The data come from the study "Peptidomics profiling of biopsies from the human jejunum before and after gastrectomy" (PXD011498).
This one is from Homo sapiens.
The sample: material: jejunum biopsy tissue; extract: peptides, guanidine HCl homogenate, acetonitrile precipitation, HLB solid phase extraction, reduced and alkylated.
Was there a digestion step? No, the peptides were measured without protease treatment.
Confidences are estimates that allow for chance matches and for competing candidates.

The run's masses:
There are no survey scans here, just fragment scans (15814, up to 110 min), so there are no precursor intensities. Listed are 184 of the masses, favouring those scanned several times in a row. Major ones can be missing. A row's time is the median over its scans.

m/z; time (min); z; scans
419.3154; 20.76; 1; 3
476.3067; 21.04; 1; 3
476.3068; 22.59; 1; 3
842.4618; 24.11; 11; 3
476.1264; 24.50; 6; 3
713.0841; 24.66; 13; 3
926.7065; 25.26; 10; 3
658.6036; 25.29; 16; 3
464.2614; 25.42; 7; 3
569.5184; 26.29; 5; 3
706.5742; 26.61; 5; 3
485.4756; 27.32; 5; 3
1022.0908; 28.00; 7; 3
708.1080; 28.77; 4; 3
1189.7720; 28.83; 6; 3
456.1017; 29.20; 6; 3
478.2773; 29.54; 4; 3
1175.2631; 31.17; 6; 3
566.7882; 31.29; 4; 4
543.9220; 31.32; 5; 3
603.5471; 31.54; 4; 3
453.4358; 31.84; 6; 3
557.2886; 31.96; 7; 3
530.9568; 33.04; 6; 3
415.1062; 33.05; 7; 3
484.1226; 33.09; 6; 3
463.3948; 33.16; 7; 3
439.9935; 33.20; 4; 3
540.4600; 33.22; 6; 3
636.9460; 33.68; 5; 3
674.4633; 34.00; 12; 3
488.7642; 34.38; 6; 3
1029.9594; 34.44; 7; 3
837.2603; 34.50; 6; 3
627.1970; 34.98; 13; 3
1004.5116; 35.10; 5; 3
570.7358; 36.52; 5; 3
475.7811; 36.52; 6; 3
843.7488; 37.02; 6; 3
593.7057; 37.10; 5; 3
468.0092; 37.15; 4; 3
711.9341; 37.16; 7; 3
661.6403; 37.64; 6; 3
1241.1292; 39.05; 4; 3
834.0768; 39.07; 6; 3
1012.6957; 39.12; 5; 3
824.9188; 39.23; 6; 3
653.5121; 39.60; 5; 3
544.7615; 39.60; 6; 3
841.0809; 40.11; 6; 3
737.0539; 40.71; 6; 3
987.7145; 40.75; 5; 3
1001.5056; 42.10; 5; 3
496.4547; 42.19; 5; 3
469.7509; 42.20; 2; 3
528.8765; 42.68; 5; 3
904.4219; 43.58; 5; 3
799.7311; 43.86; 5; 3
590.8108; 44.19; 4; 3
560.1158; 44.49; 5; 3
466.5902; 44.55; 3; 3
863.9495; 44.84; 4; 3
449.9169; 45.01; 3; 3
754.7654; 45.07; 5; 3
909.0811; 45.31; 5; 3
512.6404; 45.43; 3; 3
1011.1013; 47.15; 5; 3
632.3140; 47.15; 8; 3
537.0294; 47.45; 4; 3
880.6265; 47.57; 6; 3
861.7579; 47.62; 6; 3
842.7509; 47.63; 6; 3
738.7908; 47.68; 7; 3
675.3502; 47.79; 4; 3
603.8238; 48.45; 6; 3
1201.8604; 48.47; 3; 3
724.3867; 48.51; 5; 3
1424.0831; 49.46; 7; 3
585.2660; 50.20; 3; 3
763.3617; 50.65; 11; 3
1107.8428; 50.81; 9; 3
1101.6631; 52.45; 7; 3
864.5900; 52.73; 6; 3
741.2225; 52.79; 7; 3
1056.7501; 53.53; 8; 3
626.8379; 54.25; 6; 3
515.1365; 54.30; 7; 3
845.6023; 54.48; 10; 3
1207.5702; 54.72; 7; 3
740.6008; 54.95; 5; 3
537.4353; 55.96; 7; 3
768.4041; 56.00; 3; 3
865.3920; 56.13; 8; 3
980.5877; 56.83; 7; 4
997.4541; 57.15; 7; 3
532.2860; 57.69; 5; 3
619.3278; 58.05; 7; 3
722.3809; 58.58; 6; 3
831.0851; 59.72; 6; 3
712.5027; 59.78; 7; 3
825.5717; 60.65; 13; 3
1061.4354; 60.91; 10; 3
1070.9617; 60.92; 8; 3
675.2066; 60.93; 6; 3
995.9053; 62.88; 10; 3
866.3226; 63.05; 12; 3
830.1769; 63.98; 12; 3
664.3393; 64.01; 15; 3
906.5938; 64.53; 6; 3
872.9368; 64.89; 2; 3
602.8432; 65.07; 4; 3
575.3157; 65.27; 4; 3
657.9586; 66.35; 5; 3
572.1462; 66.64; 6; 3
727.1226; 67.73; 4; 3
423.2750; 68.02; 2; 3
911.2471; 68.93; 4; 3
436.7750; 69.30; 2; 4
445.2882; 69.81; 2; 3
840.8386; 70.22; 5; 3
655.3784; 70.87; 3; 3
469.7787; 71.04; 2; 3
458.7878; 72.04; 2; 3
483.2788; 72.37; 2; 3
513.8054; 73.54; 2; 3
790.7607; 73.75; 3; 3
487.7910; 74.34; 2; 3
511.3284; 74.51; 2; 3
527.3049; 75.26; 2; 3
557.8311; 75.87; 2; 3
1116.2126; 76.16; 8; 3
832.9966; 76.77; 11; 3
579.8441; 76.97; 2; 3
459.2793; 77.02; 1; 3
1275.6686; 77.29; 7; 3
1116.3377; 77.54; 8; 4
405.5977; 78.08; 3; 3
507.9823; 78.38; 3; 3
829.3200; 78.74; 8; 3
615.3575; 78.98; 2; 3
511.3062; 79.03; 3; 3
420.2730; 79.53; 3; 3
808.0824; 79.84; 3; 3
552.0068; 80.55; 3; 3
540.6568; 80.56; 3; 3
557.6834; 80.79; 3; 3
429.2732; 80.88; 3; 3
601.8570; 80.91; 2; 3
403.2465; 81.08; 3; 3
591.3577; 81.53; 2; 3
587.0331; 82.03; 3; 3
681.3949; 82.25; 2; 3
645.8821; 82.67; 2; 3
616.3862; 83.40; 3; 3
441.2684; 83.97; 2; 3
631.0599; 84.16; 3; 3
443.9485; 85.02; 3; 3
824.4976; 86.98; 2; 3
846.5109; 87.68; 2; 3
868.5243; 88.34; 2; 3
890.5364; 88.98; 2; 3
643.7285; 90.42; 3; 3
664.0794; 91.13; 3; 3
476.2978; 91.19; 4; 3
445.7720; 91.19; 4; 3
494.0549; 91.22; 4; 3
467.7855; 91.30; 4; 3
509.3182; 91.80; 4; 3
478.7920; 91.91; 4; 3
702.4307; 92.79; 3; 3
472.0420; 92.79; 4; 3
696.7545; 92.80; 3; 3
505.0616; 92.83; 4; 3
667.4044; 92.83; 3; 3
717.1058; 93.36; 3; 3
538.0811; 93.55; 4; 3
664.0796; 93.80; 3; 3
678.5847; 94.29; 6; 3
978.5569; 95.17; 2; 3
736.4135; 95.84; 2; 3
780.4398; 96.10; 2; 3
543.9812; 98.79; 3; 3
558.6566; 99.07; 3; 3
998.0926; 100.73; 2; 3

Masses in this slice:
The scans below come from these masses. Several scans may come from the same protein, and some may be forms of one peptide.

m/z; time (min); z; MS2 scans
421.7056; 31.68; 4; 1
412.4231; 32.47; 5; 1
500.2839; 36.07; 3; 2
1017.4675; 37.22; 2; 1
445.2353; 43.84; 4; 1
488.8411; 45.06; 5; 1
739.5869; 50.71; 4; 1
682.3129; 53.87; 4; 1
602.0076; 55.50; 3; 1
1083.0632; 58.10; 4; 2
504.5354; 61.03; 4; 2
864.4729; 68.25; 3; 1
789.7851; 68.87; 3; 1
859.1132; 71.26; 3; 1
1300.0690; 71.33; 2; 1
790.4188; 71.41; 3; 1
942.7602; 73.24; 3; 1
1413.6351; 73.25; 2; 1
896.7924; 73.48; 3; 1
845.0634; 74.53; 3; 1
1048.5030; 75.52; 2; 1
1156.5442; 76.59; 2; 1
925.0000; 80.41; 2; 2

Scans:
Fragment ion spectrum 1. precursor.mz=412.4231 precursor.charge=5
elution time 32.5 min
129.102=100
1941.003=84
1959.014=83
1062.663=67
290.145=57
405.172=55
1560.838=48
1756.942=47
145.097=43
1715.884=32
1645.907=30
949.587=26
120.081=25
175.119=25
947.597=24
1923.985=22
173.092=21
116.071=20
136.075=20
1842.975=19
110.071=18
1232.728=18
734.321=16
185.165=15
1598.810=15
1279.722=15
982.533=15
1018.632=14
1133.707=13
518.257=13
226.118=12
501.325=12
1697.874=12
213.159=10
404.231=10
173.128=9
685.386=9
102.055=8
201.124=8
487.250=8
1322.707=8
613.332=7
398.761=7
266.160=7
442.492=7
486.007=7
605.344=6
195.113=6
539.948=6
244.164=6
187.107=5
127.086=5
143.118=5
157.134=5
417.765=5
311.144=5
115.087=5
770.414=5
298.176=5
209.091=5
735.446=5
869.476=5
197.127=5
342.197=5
Peaks accounted for: y1 (175.119), y2 (290.145), y3 (405.172), y4 (518.257), y6 (734.321), y14 (1715.884), y16 (1959.014), y13-H2O (1598.810), y14-H2O (1697.874), y16-H2O (1941.003), a2 (187.107), imm E (102.055)
Top hit: VDKVLERDQKLSELDDR
Reliability: 0.90

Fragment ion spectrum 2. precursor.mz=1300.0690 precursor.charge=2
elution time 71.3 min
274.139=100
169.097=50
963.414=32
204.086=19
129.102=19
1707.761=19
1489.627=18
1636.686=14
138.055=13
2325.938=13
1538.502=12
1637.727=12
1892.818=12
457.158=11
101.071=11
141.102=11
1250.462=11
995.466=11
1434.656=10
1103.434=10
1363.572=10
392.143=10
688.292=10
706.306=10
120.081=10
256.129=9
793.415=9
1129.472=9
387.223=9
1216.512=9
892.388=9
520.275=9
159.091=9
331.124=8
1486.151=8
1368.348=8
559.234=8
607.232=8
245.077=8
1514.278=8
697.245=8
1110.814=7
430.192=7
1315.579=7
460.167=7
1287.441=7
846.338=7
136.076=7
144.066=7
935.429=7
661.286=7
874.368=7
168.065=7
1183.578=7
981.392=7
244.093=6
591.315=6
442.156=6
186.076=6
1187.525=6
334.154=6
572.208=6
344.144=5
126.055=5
Peaks accounted for: y3 (274.139), y4 (387.223), y7 (793.415), y13 (1489.627), y15 (1707.761), b4 (430.192), b5 (559.234), b6 (706.306), b7 (892.388), b8 (963.414), y3-H2O (256.129), b2-H2O (169.097), b6-H2O (688.292), b7-H2O (874.368), a8 (935.429), int QD (244.093), int DE (245.077), int SQD (331.124), int FW (334.154), int DEF (392.143), int SQDE (460.167), int KYDL (520.275), imm Q (101.071), imm F (120.081), imm Y (136.076), imm W (159.091)
Top hit: VSQDEFWAFSYDEMAKYDLPAS
Reliability: 0.90

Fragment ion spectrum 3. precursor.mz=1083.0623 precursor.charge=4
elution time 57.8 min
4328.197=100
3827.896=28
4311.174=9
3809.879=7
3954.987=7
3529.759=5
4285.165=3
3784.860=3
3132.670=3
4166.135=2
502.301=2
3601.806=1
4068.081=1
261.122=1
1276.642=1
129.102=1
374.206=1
Peaks accounted for: no assignments
Top hit: unidentified

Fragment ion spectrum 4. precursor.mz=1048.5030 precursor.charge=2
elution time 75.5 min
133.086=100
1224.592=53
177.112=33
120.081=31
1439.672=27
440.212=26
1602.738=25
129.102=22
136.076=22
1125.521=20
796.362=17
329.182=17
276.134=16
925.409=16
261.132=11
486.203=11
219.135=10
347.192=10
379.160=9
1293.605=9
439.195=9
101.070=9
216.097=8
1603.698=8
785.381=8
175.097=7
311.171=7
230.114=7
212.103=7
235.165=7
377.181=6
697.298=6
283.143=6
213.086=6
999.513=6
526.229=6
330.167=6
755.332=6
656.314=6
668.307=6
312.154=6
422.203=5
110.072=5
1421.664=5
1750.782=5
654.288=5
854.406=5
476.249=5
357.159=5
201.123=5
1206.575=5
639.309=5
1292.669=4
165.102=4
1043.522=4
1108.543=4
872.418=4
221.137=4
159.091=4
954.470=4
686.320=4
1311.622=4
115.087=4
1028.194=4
Peaks accounted for: y2 (219.135), y3 (347.192), y6 (785.381), y7 (872.418), b3 (311.171), b4 (440.212), b6 (697.298), b7 (796.362), b8 (925.409), b10 (1125.521), b11 (1224.592), b12 (1311.622), b12++ (656.314), b13 (1439.672), b14 (1602.738), y2-H2O (201.123), y3-H2O (329.182), y3-NH3 (330.167), y4-H2O (476.249), y5-H2O (639.309), y7-H2O (854.406), b4-H2O (422.203), b11-H2O (1206.575), b12-H2O (1293.605), b13-H2O (1421.664), int QT-H2O (212.103), int SQ (216.097), int QT (230.114), int FQ (276.134), int PC[+57.0215]V (357.159), int FQT (377.181), int SQY (379.160), int QYF (439.195), int EPC[+57.0215]V (486.203), int SQYF (526.229), int PC[+57.0215]VESL (686.320), imm Q (101.070), imm F (120.081), imm Y (136.076)
Top hit: [-17.0265]-QAKEPC[+57.0215]VESLVSQYFQTV
Reliability: 0.99

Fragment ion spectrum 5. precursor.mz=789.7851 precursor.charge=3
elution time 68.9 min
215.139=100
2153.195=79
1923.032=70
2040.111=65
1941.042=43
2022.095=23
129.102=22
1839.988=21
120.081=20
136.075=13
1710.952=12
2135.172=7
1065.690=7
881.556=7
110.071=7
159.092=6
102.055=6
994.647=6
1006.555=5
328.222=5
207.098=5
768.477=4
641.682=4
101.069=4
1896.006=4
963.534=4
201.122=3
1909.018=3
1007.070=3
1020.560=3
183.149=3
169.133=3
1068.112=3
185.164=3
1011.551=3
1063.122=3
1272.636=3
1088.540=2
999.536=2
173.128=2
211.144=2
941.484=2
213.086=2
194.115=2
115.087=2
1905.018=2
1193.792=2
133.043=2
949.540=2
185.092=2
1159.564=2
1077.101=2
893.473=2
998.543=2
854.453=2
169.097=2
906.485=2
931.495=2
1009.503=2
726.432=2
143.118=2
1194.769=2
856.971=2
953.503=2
Peaks accounted for: y2 (215.139), y3 (328.222), b7 (768.477), b8 (881.556), b9 (994.647), b16 (1710.952), b17 (1839.988), b18 (1941.042), b19 (2040.111), b19++ (1020.560), b20 (2153.195), b20++ (1077.101), b18-H2O (1923.032), b19-H2O (2022.095), b19-H2O++ (1011.551), b20-H2O (2135.172), int TV-CO (173.128), int IP-CO (183.149), int TV (201.122), int IP (211.144), imm E (102.055)
Top hit: [+42.0106]-ASKRALVILAKGAEEMETVIPV
Reliability: 0.90

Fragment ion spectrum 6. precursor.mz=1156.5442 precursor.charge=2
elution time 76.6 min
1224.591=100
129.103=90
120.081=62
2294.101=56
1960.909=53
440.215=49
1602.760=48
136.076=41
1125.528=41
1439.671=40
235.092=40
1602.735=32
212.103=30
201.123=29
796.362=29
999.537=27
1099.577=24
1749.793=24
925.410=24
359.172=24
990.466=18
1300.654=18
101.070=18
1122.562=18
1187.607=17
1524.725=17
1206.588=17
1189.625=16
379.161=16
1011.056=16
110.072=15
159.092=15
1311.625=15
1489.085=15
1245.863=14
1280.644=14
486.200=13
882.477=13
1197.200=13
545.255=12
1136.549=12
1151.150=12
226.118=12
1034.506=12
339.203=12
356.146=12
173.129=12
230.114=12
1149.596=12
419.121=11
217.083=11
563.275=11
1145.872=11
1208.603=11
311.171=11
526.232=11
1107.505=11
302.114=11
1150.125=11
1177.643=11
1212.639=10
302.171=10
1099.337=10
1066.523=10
Against scan 4, this peptide measures about 216.08 Da heavier. Recurring here: scan 4's b4, b7, b8, b10, b11, b12, b13 and b14. Shifted by that mass: scan 4's y3 to 563.275 (y5 here).
Peaks accounted for: y2 (235.092), y5 (563.275), y11 (1300.654), b3 (311.171), b4 (440.215), b7 (796.362), b8 (925.410), b10 (1125.528), b11 (1224.591), b12 (1311.625), b13 (1439.671), b14 (1602.735), b15 (1749.793), y2-H2O (217.083), y5-H2O (545.255), b10-H2O (1107.505), b11-H2O (1206.588), b17-H2O (1960.909), int SL-CO (173.129), int SL (201.123), int QT-H2O (212.103), int QT (230.114), int TVT (302.171), int SQY (379.161), int EPC[+57.0215]V (486.200), int SQYF (526.232), imm Q (101.070), imm F (120.081), imm Y (136.076)
Top hit: [-17.0265]-QAKEPC[+57.0215]VESLVSQYFQTVTD
Reliability: 0.99

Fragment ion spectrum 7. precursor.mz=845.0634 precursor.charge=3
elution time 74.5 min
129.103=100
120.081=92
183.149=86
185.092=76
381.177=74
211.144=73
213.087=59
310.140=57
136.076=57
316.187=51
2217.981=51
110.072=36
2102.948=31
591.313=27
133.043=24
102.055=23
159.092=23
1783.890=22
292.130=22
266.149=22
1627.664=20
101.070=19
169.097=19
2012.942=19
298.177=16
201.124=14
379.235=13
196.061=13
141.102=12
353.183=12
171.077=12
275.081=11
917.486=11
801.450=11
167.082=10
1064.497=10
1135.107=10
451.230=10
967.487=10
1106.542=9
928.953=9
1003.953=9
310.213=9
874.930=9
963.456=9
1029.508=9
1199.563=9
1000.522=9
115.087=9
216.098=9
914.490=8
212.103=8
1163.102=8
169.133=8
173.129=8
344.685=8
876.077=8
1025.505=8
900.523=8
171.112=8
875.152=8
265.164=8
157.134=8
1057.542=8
Peaks accounted for: y3 (316.187), b2 (213.087), b3 (310.140), b4 (381.177), b6 (591.313), b8 (801.450), b9 (900.523), b17 (1783.890), b20 (2217.981), y2-H2O (201.124), y3-H2O (298.177), b3-H2O (292.130), b18-H2O++ (963.456), a2 (185.092), a4 (353.183), int PPA (266.149), int PLV (310.213), int PAPL (379.235), imm H (110.072), imm C(cam) (133.043), imm W (159.092)
Top hit: DPPAPLPLVIWHGMGDSC[+57.0215]C[+57.0215]NPLS
Reliability: 0.90

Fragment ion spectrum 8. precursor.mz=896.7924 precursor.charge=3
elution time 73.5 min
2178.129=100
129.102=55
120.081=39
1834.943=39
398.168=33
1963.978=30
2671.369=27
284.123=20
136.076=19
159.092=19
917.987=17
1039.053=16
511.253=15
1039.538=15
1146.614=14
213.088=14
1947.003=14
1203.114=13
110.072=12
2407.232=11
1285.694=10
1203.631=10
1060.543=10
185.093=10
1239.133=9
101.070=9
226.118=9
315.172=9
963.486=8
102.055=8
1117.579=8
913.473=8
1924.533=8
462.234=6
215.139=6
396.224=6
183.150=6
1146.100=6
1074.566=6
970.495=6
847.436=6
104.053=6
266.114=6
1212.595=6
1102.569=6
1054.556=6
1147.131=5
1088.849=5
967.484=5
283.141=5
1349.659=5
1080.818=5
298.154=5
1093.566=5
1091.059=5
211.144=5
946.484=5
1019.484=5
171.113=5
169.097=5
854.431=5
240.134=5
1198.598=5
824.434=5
Peaks accounted for: y3 (462.234), y7 (847.436), y15 (1834.943), y15++ (917.987), y16 (1963.978), y17++ (1039.053), y18 (2178.129), y19++ (1146.100), y20++ (1203.114), b2 (213.088), b3 (284.123), b4 (398.168), b5 (511.253), b8 (854.431), y16-NH3 (1947.003), b3-H2O (266.114), b21-NH3++ (1198.598), a2 (185.093), int PA (169.097), int IT (215.139), int PAN (283.141), int PANI (396.224), imm Q (101.070), imm E (102.055), imm M (104.053), imm F (120.081), imm W (159.092)
Top hit: DPANITLEPMEIRTFLASVQWKE
Reliability: 0.90

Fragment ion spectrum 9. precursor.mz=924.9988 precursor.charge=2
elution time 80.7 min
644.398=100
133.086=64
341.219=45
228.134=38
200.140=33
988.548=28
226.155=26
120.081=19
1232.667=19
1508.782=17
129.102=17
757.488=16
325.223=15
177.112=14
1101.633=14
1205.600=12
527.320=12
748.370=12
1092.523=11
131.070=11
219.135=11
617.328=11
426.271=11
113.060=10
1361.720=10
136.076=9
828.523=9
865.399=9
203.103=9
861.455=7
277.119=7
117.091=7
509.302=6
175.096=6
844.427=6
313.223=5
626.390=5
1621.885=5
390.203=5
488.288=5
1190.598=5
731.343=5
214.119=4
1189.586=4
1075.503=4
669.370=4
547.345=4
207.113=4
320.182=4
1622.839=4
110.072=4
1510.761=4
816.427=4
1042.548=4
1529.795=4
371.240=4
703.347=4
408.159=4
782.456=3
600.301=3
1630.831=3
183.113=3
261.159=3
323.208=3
Peaks accounted for: y2 (219.135), y3 (320.182), y5 (547.345), y6 (644.398), y7 (757.488), y8 (828.523), y9 (988.548), y10 (1101.633), y11 (1232.667), y12 (1361.720), y13 (1508.782), y14 (1621.885), b2 (228.134), b3 (341.219), b4 (488.288), b5 (617.328), b6 (748.370), b7 (861.455), b9 (1092.523), b10 (1205.600), y6-H2O (626.390), b3-H2O (323.208), b5-NH3 (600.301), b6-NH3 (731.343), b7-NH3 (844.427), b9-NH3 (1075.503), a2 (200.140), a3 (313.223), int TT (203.103), int PK (226.155), int LF (261.159), int FE (277.119), int PKV (325.223), int LFE (390.203), int FEM (408.159), int PKVT (426.271), int PKVTT (527.320), imm F (120.081)
Top hit: NLLFEMLC[+57.0215]ALPKVTTV
Reliability: 0.99

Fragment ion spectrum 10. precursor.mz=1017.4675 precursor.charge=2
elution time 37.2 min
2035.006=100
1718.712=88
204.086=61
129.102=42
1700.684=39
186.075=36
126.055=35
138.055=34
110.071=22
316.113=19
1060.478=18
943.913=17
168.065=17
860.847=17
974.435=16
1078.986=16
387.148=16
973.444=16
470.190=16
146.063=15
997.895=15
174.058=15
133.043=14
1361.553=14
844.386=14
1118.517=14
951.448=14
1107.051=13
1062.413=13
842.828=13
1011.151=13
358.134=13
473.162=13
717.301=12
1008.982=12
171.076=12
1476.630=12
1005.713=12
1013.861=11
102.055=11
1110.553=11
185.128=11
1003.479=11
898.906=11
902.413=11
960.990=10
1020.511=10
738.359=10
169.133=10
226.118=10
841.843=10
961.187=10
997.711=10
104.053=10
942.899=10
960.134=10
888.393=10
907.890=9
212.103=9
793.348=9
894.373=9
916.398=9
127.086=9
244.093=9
Peaks accounted for: y9 (974.435), b3 (316.113), b4 (387.148), b7 (717.301), b9 (973.444), b10 (1060.478), b13 (1361.553), b16 (1718.712), b17++ (916.398), y2-H2O (185.128), b5-H2O (470.190), b15-H2O++ (793.348), b16-H2O (1700.684), b17-NH3++ (907.890), b18-H2O++ (942.899), int DNQ (358.134), int DNQD (473.162), imm E (102.055)
Top hit: ADEATTQKQSGEDNQDLAI
Reliability: 0.90

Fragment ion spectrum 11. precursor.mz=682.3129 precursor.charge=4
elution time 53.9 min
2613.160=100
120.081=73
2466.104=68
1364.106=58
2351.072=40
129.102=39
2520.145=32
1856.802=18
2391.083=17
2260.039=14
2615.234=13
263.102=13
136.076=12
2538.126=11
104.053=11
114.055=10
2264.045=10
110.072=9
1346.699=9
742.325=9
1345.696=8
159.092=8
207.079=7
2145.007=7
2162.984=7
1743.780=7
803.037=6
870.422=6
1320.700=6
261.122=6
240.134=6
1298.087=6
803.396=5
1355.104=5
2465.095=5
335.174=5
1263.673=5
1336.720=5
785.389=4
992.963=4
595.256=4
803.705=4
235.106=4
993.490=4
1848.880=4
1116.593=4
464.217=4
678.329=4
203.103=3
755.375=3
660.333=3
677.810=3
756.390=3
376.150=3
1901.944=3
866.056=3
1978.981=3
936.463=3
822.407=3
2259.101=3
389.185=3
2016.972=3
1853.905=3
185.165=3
Peaks accounted for: y2 (207.079), y3 (335.174), y4 (464.217), y5 (595.256), y6 (742.325), y7 (870.422), y17 (2162.984), y18 (2264.045), y19 (2351.072), y20 (2466.104), y21 (2613.160), b1 (114.055), b2 (261.122), b3 (376.150), b15 (1856.802), b16++ (992.963), b20 (2520.145), y17-H2O (2145.007), y21-H2O++ (1298.087), prec-H2O++++ (677.810), int FD-CO (235.106), int FD (263.102), int MEK (389.185), imm M (104.053), imm F (120.081), imm Y (136.076), imm W (159.092)
Top hit: [+42.0106]-AFDSTWKVDRSENYDKFMEKMG
Reliability: 0.99

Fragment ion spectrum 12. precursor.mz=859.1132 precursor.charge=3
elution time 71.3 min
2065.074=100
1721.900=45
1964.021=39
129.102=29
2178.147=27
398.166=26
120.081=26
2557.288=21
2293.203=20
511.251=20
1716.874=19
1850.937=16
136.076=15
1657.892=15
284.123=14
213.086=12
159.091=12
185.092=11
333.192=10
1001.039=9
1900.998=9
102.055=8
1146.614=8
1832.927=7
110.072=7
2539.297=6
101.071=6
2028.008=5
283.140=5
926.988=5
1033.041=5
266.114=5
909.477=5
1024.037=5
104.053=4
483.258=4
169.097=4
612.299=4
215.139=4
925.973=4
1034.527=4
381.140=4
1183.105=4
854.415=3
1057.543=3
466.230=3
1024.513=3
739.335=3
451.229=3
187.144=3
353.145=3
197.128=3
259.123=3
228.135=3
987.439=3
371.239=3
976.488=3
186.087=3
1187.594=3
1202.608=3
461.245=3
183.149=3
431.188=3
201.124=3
Compared with scan 8, this peptide measures about 113.04 Da lighter. The peaks in common include scan 8's b2, b3, b4, b5 and b8. Moved by the same mass, divided by the ion's charge: scan 8's y15 to 1721.900 (y14 here), y16 to 1850.937 (y15 here), y18 to 2065.074 (y17 here), y20++ to 1146.614 (y19++ here).
Peaks accounted for: y2 (333.192), y3 (461.245), y14 (1721.900), y15 (1850.937), y15++ (925.973), y16 (1964.021), y17 (2065.074), y17++ (1033.041), y18 (2178.147), y19++ (1146.614), b2 (213.086), b3 (284.123), b4 (398.166), b5 (511.251), b6 (612.299), b8 (854.415), y1-H2O (129.102), y14-CH4SO (1657.892), y15-H2O (1832.927), y17-CH4SO++ (1001.039), y17-H2O++ (1024.037), y17-NH3++ (1024.513), b3-H2O (266.114), b4-NH3 (381.140), a2 (185.092), a5 (483.258), int PA (169.097), int AN (186.087), int IT-CO (187.144), int IT-H2O (197.128), int IT (215.139), int NI (228.135), int PAN (283.140), int IRT (371.239), imm Q (101.071), imm E (102.055), imm M (104.053), imm F (120.081), imm W (159.091)
Top hit: DPANITLEPM[+15.9949]EIRTFLASVQWK
Reliability: 0.90

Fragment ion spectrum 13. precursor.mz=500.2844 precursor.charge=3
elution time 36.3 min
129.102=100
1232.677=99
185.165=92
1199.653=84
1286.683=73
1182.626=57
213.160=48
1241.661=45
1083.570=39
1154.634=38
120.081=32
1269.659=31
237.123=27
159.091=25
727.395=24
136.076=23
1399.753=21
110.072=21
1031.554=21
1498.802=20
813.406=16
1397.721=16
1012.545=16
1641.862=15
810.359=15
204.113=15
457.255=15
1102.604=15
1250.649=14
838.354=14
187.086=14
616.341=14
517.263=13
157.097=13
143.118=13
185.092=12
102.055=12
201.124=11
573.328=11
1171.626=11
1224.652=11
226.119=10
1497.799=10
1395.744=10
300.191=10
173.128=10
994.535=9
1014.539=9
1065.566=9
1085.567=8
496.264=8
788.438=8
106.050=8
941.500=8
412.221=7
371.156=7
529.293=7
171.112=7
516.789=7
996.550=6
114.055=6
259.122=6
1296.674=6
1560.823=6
Peaks accounted for: y1 (204.113), y7 (788.438), y9 (1031.554), y10 (1102.604), y11 (1199.653), y12 (1286.683), y13 (1399.753), b2 (213.160), b3 (300.191), y4-NH3 (457.255), y9-NH3 (1014.539), y10-NH3 (1085.567), y11-NH3 (1182.626), y12-NH3 (1269.659), a2 (185.165), int SPAD (371.156), int PADK (412.221), imm W (159.091)
Top hit: VLSPADKTNVKAAW-[-0.9840]
Reliability: 0.99

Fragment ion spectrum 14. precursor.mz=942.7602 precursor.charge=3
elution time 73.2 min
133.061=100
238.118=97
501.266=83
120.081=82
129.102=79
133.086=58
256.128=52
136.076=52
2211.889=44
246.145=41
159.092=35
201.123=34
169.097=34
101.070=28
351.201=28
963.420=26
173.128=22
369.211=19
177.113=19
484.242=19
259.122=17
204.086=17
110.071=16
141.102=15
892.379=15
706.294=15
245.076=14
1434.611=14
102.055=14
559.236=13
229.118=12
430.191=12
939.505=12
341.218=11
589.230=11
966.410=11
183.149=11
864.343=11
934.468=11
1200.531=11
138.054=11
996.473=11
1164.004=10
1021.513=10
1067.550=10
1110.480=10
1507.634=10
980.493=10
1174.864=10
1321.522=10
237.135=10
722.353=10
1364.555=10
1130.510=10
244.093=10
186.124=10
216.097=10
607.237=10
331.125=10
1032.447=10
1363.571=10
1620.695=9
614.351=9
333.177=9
Compared with scan 2, the neutral mass is about 227.14 Da heavier. Shared peaks include that scan's b4, b5, b7 and b8. Shifted by that mass: that scan's y3 to 501.266 (y5 here), y4 to 614.351 (y6 here).
Peaks accounted for: y1 (133.061), y2 (246.145), y3 (333.177), y5 (501.266), y6 (614.351), b4 (430.191), b5 (559.236), b7 (892.379), b8 (963.420), b9 (1110.480), y2-NH3 (229.118), y5-NH3 (484.242), b2-H2O (169.097), int PAS-H2O (238.118), int PAS (256.128), int SQD (331.125), int LPAS (369.211), imm Q (101.070), imm E (102.055), imm F (120.081), imm Y (136.076), imm W (159.092)
Top hit: VSQDEFWAFSYDEMAKYDLPASIN
Reliability: 0.90

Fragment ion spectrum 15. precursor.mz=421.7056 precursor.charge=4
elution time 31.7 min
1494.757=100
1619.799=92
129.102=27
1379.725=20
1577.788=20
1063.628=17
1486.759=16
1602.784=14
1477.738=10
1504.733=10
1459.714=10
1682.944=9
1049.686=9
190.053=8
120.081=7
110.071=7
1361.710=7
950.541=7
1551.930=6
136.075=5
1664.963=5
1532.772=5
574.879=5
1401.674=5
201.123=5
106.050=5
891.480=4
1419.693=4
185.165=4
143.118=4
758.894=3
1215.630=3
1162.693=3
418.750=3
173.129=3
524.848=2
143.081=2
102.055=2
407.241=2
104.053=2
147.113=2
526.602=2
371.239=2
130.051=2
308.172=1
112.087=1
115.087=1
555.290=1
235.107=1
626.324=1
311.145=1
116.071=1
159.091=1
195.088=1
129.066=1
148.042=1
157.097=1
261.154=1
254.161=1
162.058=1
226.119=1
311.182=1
Peaks accounted for: y1 (106.050), y11 (1379.725), y12 (1494.757), b1 (190.053), y2-H2O (201.123), y10-NH3 (1215.630), y11-H2O (1361.710), y12-NH3 (1477.738), b11-CH4SO (1401.674), a1 (162.058), imm M (104.053), imm H (110.071), imm R-NH3 (112.087), imm F (120.081)
Top hit: [+42.0106]-M[+15.9949]DFSRRSFHRSLS
Reliability: 0.85
Runners-up: anything else 0.15

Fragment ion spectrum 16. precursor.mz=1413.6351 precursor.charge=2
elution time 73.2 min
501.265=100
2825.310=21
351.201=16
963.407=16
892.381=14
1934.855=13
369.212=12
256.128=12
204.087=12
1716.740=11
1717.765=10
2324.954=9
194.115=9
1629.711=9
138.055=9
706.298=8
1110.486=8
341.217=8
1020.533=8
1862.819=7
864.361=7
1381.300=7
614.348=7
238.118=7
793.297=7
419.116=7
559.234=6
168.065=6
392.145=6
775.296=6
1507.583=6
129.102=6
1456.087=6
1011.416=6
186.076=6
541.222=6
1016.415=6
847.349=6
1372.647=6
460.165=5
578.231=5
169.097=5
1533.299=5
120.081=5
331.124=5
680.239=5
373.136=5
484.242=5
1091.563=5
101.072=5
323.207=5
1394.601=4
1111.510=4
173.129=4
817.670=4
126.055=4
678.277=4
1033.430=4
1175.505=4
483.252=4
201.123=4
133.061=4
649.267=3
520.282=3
The same neutral mass as scan 14, at another charge and at about the same time. Recurring here: that scan's b5, b7, b8, b9, y1, y5 and y6.
Peaks accounted for: y1 (133.061), y5 (501.265), y6 (614.348), y9 (1020.533), y10 (1091.563), b5 (559.234), b6 (706.298), b7 (892.381), b8 (963.407), b9 (1110.486), y5-H2O (483.252), y5-NH3 (484.242), b2-H2O (169.097), b5-H2O (541.222), int PAS-H2O (238.118), int PAS (256.128), int SQD (331.124), int LPAS (369.212), int QDE (373.136), int DEF (392.145), int SQDE (460.165), imm Q (101.072), imm F (120.081)
Top hit: VSQDEFWAFSYDEMAKYDLPASIN
Reliability: 0.90

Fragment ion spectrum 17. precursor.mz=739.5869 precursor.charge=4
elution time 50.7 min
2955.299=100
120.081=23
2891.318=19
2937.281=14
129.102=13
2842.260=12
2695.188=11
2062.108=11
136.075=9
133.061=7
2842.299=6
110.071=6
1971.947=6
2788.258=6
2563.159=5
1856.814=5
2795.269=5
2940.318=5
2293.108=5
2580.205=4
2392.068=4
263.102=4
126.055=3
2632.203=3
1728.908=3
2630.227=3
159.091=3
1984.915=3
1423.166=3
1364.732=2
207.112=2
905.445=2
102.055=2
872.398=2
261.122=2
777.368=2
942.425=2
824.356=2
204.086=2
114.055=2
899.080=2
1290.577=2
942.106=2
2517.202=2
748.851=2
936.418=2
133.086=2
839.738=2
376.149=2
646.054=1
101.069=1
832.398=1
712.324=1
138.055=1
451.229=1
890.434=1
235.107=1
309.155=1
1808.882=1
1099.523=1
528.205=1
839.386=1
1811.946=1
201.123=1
Compared with scan 11, the neutral mass is about 229.10 Da heavier. Shared peaks include that scan's b1, b2, b3 and b15. Moved by the same mass: that scan's y5 to 824.356 (y7 here), y7 to 1099.523 (y9 here), y19 to 2580.205 (y21 here), y20 to 2695.188 (y22 here), y21 to 2842.299 (y23 here).
Peaks accounted for: y1 (133.061), y7 (824.356), y9 (1099.523), y21 (2580.205), y21++ (1290.577), y22 (2695.188), y22+++ (899.080), y23 (2842.299), b1 (114.055), b2 (261.122), b3 (376.149), b15 (1856.814), b16 (1984.915), b19 (2392.068), y21-NH3 (2563.159), imm E (102.055), imm F (120.081), imm Y (136.075), imm W (159.091)
Top hit: [+42.0106]-AFDSTWKVDRSENYDKFMEKM[+15.9949]GVN
Reliability: 0.50
Runners-up: [+42.0106]-AFDSTWKVDRSENYDKFM[+15.9949]EKMGVN 0.40

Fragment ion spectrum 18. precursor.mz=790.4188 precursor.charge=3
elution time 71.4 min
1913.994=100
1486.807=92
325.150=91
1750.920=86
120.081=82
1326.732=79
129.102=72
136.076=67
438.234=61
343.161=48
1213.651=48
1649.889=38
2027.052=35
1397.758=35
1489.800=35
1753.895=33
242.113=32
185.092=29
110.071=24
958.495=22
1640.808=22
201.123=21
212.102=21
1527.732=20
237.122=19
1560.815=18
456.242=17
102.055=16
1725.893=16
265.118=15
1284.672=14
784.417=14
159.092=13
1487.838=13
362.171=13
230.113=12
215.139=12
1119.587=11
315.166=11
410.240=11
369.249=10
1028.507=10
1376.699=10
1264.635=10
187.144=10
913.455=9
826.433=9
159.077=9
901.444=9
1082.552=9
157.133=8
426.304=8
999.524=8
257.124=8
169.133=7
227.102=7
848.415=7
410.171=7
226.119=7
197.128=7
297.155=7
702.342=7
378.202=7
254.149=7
Peaks accounted for: y13 (1486.807), y14 (1649.889), y15 (1750.920), y16 (1913.994), y17 (2027.052), b2 (185.092), b3 (242.113), b4 (343.161), b5 (456.242), y4-H2O (369.249), y20-H2O++ (1119.587), b4-H2O (325.150), b5-H2O (438.234), b7-H2O (702.342), a4 (315.166), prec-H2O+++ (784.417), int GT (159.077), int TL-CO (187.144), int TL-H2O (197.128), int AGT-H2O (212.102), int TL (215.139), int PE (227.102), int AGT (230.113), int YT-CO (237.122), int YT (265.118), int TYP (362.171), int TLY (378.202), int KALI (426.304), imm E (102.055), imm F (120.081), imm Y (136.076), imm W (159.092)
Top hit: [+42.0106]-AAGTLYTYPENWRAFKALIAA
Reliability: 0.90

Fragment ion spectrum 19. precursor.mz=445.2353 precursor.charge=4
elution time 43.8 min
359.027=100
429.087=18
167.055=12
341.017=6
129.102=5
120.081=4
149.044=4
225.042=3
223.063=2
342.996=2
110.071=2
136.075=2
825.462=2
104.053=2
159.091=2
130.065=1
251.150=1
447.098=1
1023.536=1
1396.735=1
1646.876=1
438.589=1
Peaks accounted for: y6 (825.462), y11 (1396.735), y13 (1646.876), imm M (104.053), imm H (110.071), imm F (120.081), imm W (159.091)
Top hit: MLHWSQAVKFQKFQ
Reliability: 0.60
Runners-up: anything else 0.40

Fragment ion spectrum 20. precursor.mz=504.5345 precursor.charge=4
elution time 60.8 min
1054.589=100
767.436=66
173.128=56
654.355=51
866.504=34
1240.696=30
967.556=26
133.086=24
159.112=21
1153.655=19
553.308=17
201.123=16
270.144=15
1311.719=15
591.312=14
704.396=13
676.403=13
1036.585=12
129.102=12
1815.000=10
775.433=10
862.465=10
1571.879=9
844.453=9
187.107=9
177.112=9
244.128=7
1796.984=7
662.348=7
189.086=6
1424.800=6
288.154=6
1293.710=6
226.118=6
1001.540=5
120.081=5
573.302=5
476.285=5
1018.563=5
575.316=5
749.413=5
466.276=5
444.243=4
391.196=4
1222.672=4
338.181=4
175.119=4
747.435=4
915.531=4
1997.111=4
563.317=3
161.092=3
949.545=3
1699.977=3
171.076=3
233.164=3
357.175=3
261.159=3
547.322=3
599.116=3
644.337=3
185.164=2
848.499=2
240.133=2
Peaks accounted for: y1 (175.119), y2 (338.181), y3 (466.276), y4 (553.308), y5 (654.355), y6 (767.436), y7 (866.504), y8 (967.556), y9 (1054.589), y10 (1153.655), y11 (1240.696), y12 (1311.719), y13 (1424.800), y14 (1571.879), y15 (1699.977), y16 (1815.000), b2 (201.123), b4 (444.243), b5 (591.312), b6 (704.396), b7 (775.433), b8 (862.465), b11++ (575.316), y7-H2O (848.499), y8-H2O (949.545), y9-H2O (1036.585), y11-H2O (1222.672), y12-H2O (1293.710), y16-H2O (1796.984), b5-H2O (573.302), b8-H2O (844.453), a2 (173.128), a3 (288.154), a5 (563.317), a6 (676.403), a7 (747.435), int SV-CO (159.112), int ST-CO (161.092), int ST-H2O (171.076), int SV (187.107), int ST (189.086), int FL-CO (233.164), int DK (244.128), int FL (261.159), int DKF (391.196), imm F (120.081)
Top hit: SLDKFLASVSTVLTSKYR
Reliability: 0.99

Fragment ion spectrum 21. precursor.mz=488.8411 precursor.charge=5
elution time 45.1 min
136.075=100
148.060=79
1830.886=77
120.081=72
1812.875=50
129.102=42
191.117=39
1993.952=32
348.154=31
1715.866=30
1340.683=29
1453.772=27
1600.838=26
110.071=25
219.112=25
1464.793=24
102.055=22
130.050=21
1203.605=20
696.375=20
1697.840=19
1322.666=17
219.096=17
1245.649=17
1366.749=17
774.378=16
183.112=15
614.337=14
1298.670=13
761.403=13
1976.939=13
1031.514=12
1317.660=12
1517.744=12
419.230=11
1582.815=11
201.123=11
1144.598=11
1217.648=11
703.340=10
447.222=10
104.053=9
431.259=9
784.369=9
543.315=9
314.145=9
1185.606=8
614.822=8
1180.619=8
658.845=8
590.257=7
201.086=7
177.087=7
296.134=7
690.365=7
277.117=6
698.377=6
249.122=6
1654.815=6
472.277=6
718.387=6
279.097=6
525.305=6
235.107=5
Peaks accounted for: y2 (177.087), y3 (314.145), y7 (784.369), y11 (1340.683), y12 (1453.772), y13 (1600.838), y14 (1715.866), y15 (1830.886), y16 (1993.952), b2 (219.112), b3 (348.154), b4 (447.222), y3-H2O (296.134), y10-H2O (1185.606), y11-H2O (1322.666), y12-H2O++ (718.387), y13-H2O (1582.815), y14-H2O (1697.840), y15-H2O (1812.875), y16-NH3 (1976.939), a2 (191.117), a4 (419.230), int FE-CO (249.122), int FE (277.117), int YD (279.097), imm E (102.055), imm H (110.071), imm F (120.081), imm Y (136.075)
Top hit: AFEVYDDFLHYKKGIYHHTG
Reliability: 0.99

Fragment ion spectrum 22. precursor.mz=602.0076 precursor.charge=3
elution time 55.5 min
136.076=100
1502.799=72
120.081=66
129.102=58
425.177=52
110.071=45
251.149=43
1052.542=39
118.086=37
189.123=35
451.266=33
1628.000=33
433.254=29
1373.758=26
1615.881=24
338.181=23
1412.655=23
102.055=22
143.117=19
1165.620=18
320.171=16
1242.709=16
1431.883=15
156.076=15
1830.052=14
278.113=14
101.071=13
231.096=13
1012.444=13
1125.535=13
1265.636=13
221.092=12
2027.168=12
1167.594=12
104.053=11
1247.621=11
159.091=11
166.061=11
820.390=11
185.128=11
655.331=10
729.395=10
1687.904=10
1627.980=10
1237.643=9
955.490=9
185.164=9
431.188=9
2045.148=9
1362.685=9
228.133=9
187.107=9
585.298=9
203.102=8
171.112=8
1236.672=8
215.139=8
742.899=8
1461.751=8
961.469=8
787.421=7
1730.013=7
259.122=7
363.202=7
Peaks accounted for: y1 (118.086), y2 (189.123), b2 (251.149), b3 (338.181), b4 (451.266), b12 (1242.709), b13 (1373.758), b14 (1502.799), b15 (1615.881), y2-H2O (171.112), b3-H2O (320.171), b4-H2O (433.254), b14-H2O++ (742.899), imm E (102.055), imm M (104.053), imm H (110.071)
Top hit: IHSLPPEGKLGIMELAV
Reliability: 0.99

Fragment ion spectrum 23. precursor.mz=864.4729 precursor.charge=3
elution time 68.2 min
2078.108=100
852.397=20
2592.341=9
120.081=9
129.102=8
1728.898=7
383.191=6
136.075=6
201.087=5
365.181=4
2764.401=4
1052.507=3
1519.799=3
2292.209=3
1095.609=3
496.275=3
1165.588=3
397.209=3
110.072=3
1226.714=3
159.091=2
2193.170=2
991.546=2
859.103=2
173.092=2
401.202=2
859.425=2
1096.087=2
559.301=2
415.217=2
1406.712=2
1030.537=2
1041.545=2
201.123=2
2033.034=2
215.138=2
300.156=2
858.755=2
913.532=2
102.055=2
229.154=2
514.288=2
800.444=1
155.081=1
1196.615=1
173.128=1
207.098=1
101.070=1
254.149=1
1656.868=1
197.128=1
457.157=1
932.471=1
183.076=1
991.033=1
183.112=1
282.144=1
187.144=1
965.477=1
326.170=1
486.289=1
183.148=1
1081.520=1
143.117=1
Peaks accounted for: y7 (852.397), y8 (965.477), y9 (1052.507), y10 (1165.588), y12 (1406.712), y13 (1519.799), y14 (1656.868), y17++ (991.033), y18 (2078.108), y19++ (1096.087), y20 (2292.209), b2 (201.087), b3 (300.156), b4 (401.202), b5 (514.288), y18-H2O++ (1030.537), b2-H2O (183.076), b3-H2O (282.144), b4-H2O (383.191), b5-H2O (496.275), a1 (102.055), a2 (173.092), a5 (486.289), int PG (155.081), int VT-CO (173.128), int VT-H2O (183.112), int TL-CO (187.144), int TL-H2O (197.128), int VT (201.123), int TL (215.138), imm Q (101.070), imm H (110.072), imm Y (136.075), imm W (159.091)
Top hit: EAVTLPPNLHLQILSIPGWRYSS
Reliability: 0.99

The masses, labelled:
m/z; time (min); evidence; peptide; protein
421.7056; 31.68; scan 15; [+42.0106]-M[+15.9949]DFSRRSFHRSLS; KRT20 (or a close relative)
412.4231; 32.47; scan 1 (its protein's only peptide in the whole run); VDKVLERDQKLSELDDR; VAMP1 (or a close relative) (rests on one peptide)
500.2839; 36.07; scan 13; VLSPADKTNVKAAW-[-0.9840]; HBA1 (or a close relative)
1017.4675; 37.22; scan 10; ADEATTQKQSGEDNQDLAI; DEFA5
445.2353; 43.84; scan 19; MLHWSQAVKFQKFQ (uncertain); LIPA, if the peptide is right
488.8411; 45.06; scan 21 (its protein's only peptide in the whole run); AFEVYDDFLHYKKGIYHHTG; CTSC (rests on one peptide)
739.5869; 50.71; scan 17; [+42.0106]-AFDSTWKVDRSENYDKFMEKM[+15.9949]GVN (site uncertain); FABP2
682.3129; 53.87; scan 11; [+42.0106]-AFDSTWKVDRSENYDKFMEKMG; FABP2
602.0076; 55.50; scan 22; IHSLPPEGKLGIMELAV; COX8A
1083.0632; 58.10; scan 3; unknown; -
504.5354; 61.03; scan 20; SLDKFLASVSTVLTSKYR; HBA1 (or a close relative)
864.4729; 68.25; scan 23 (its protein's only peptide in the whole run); EAVTLPPNLHLQILSIPGWRYSS; MAN2B2 (rests on one peptide)
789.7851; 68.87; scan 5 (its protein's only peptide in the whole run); [+42.0106]-ASKRALVILAKGAEEMETVIPV; PARK7 (rests on one peptide)
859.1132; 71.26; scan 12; DPANITLEPM[+15.9949]EIRTFLASVQWK; MAN2B1
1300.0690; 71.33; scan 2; VSQDEFWAFSYDEMAKYDLPAS; LIPA
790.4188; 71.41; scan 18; [+42.0106]-AAGTLYTYPENWRAFKALIAA; EEF1G
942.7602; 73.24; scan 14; VSQDEFWAFSYDEMAKYDLPASIN; LIPA
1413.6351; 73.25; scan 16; VSQDEFWAFSYDEMAKYDLPASIN; LIPA
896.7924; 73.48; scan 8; DPANITLEPMEIRTFLASVQWKE; MAN2B1
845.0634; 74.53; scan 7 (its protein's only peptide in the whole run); DPPAPLPLVIWHGMGDSC[+57.0215]C[+57.0215]NPLS; PPT1 (rests on one peptide)
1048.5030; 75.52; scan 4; [-17.0265]-QAKEPC[+57.0215]VESLVSQYFQTV; APOA2
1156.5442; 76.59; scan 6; [-17.0265]-QAKEPC[+57.0215]VESLVSQYFQTVTD; APOA2
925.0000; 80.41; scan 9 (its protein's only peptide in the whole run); NLLFEMLC[+57.0215]ALPKVTTV; AGMAT (rests on one peptide)

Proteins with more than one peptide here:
- Scans 2, 14 and 16: 2 peptides of Lysosomal acid lipase/cholesteryl ester hydrolase (LIPA, P38571). These scans cover residues 134-157 of its 399 residues. Scan 19 may belong here too.
- Scans 4 and 6: 2 peptides of Apolipoprotein A-II (APOA2, P02652). These scans cover residues 24-43 of its 100 residues.
- Scans 8 and 12: 2 peptides of Lysosomal alpha-mannosidase (MAN2B1, O00754). These scans cover residues 986-1008 of its 1011 residues.
- Scans 11 and 17: 2 peptides of Fatty acid-binding protein, intestinal (FABP2, P12104). These scans cover residues 2-25 of its 132 residues.
- Scans 13 and 20: 2 peptides of Hemoglobin subunit alpha (HBA1, P69905). These scans cover residues 2-15 and 125-142 of its 142 residues.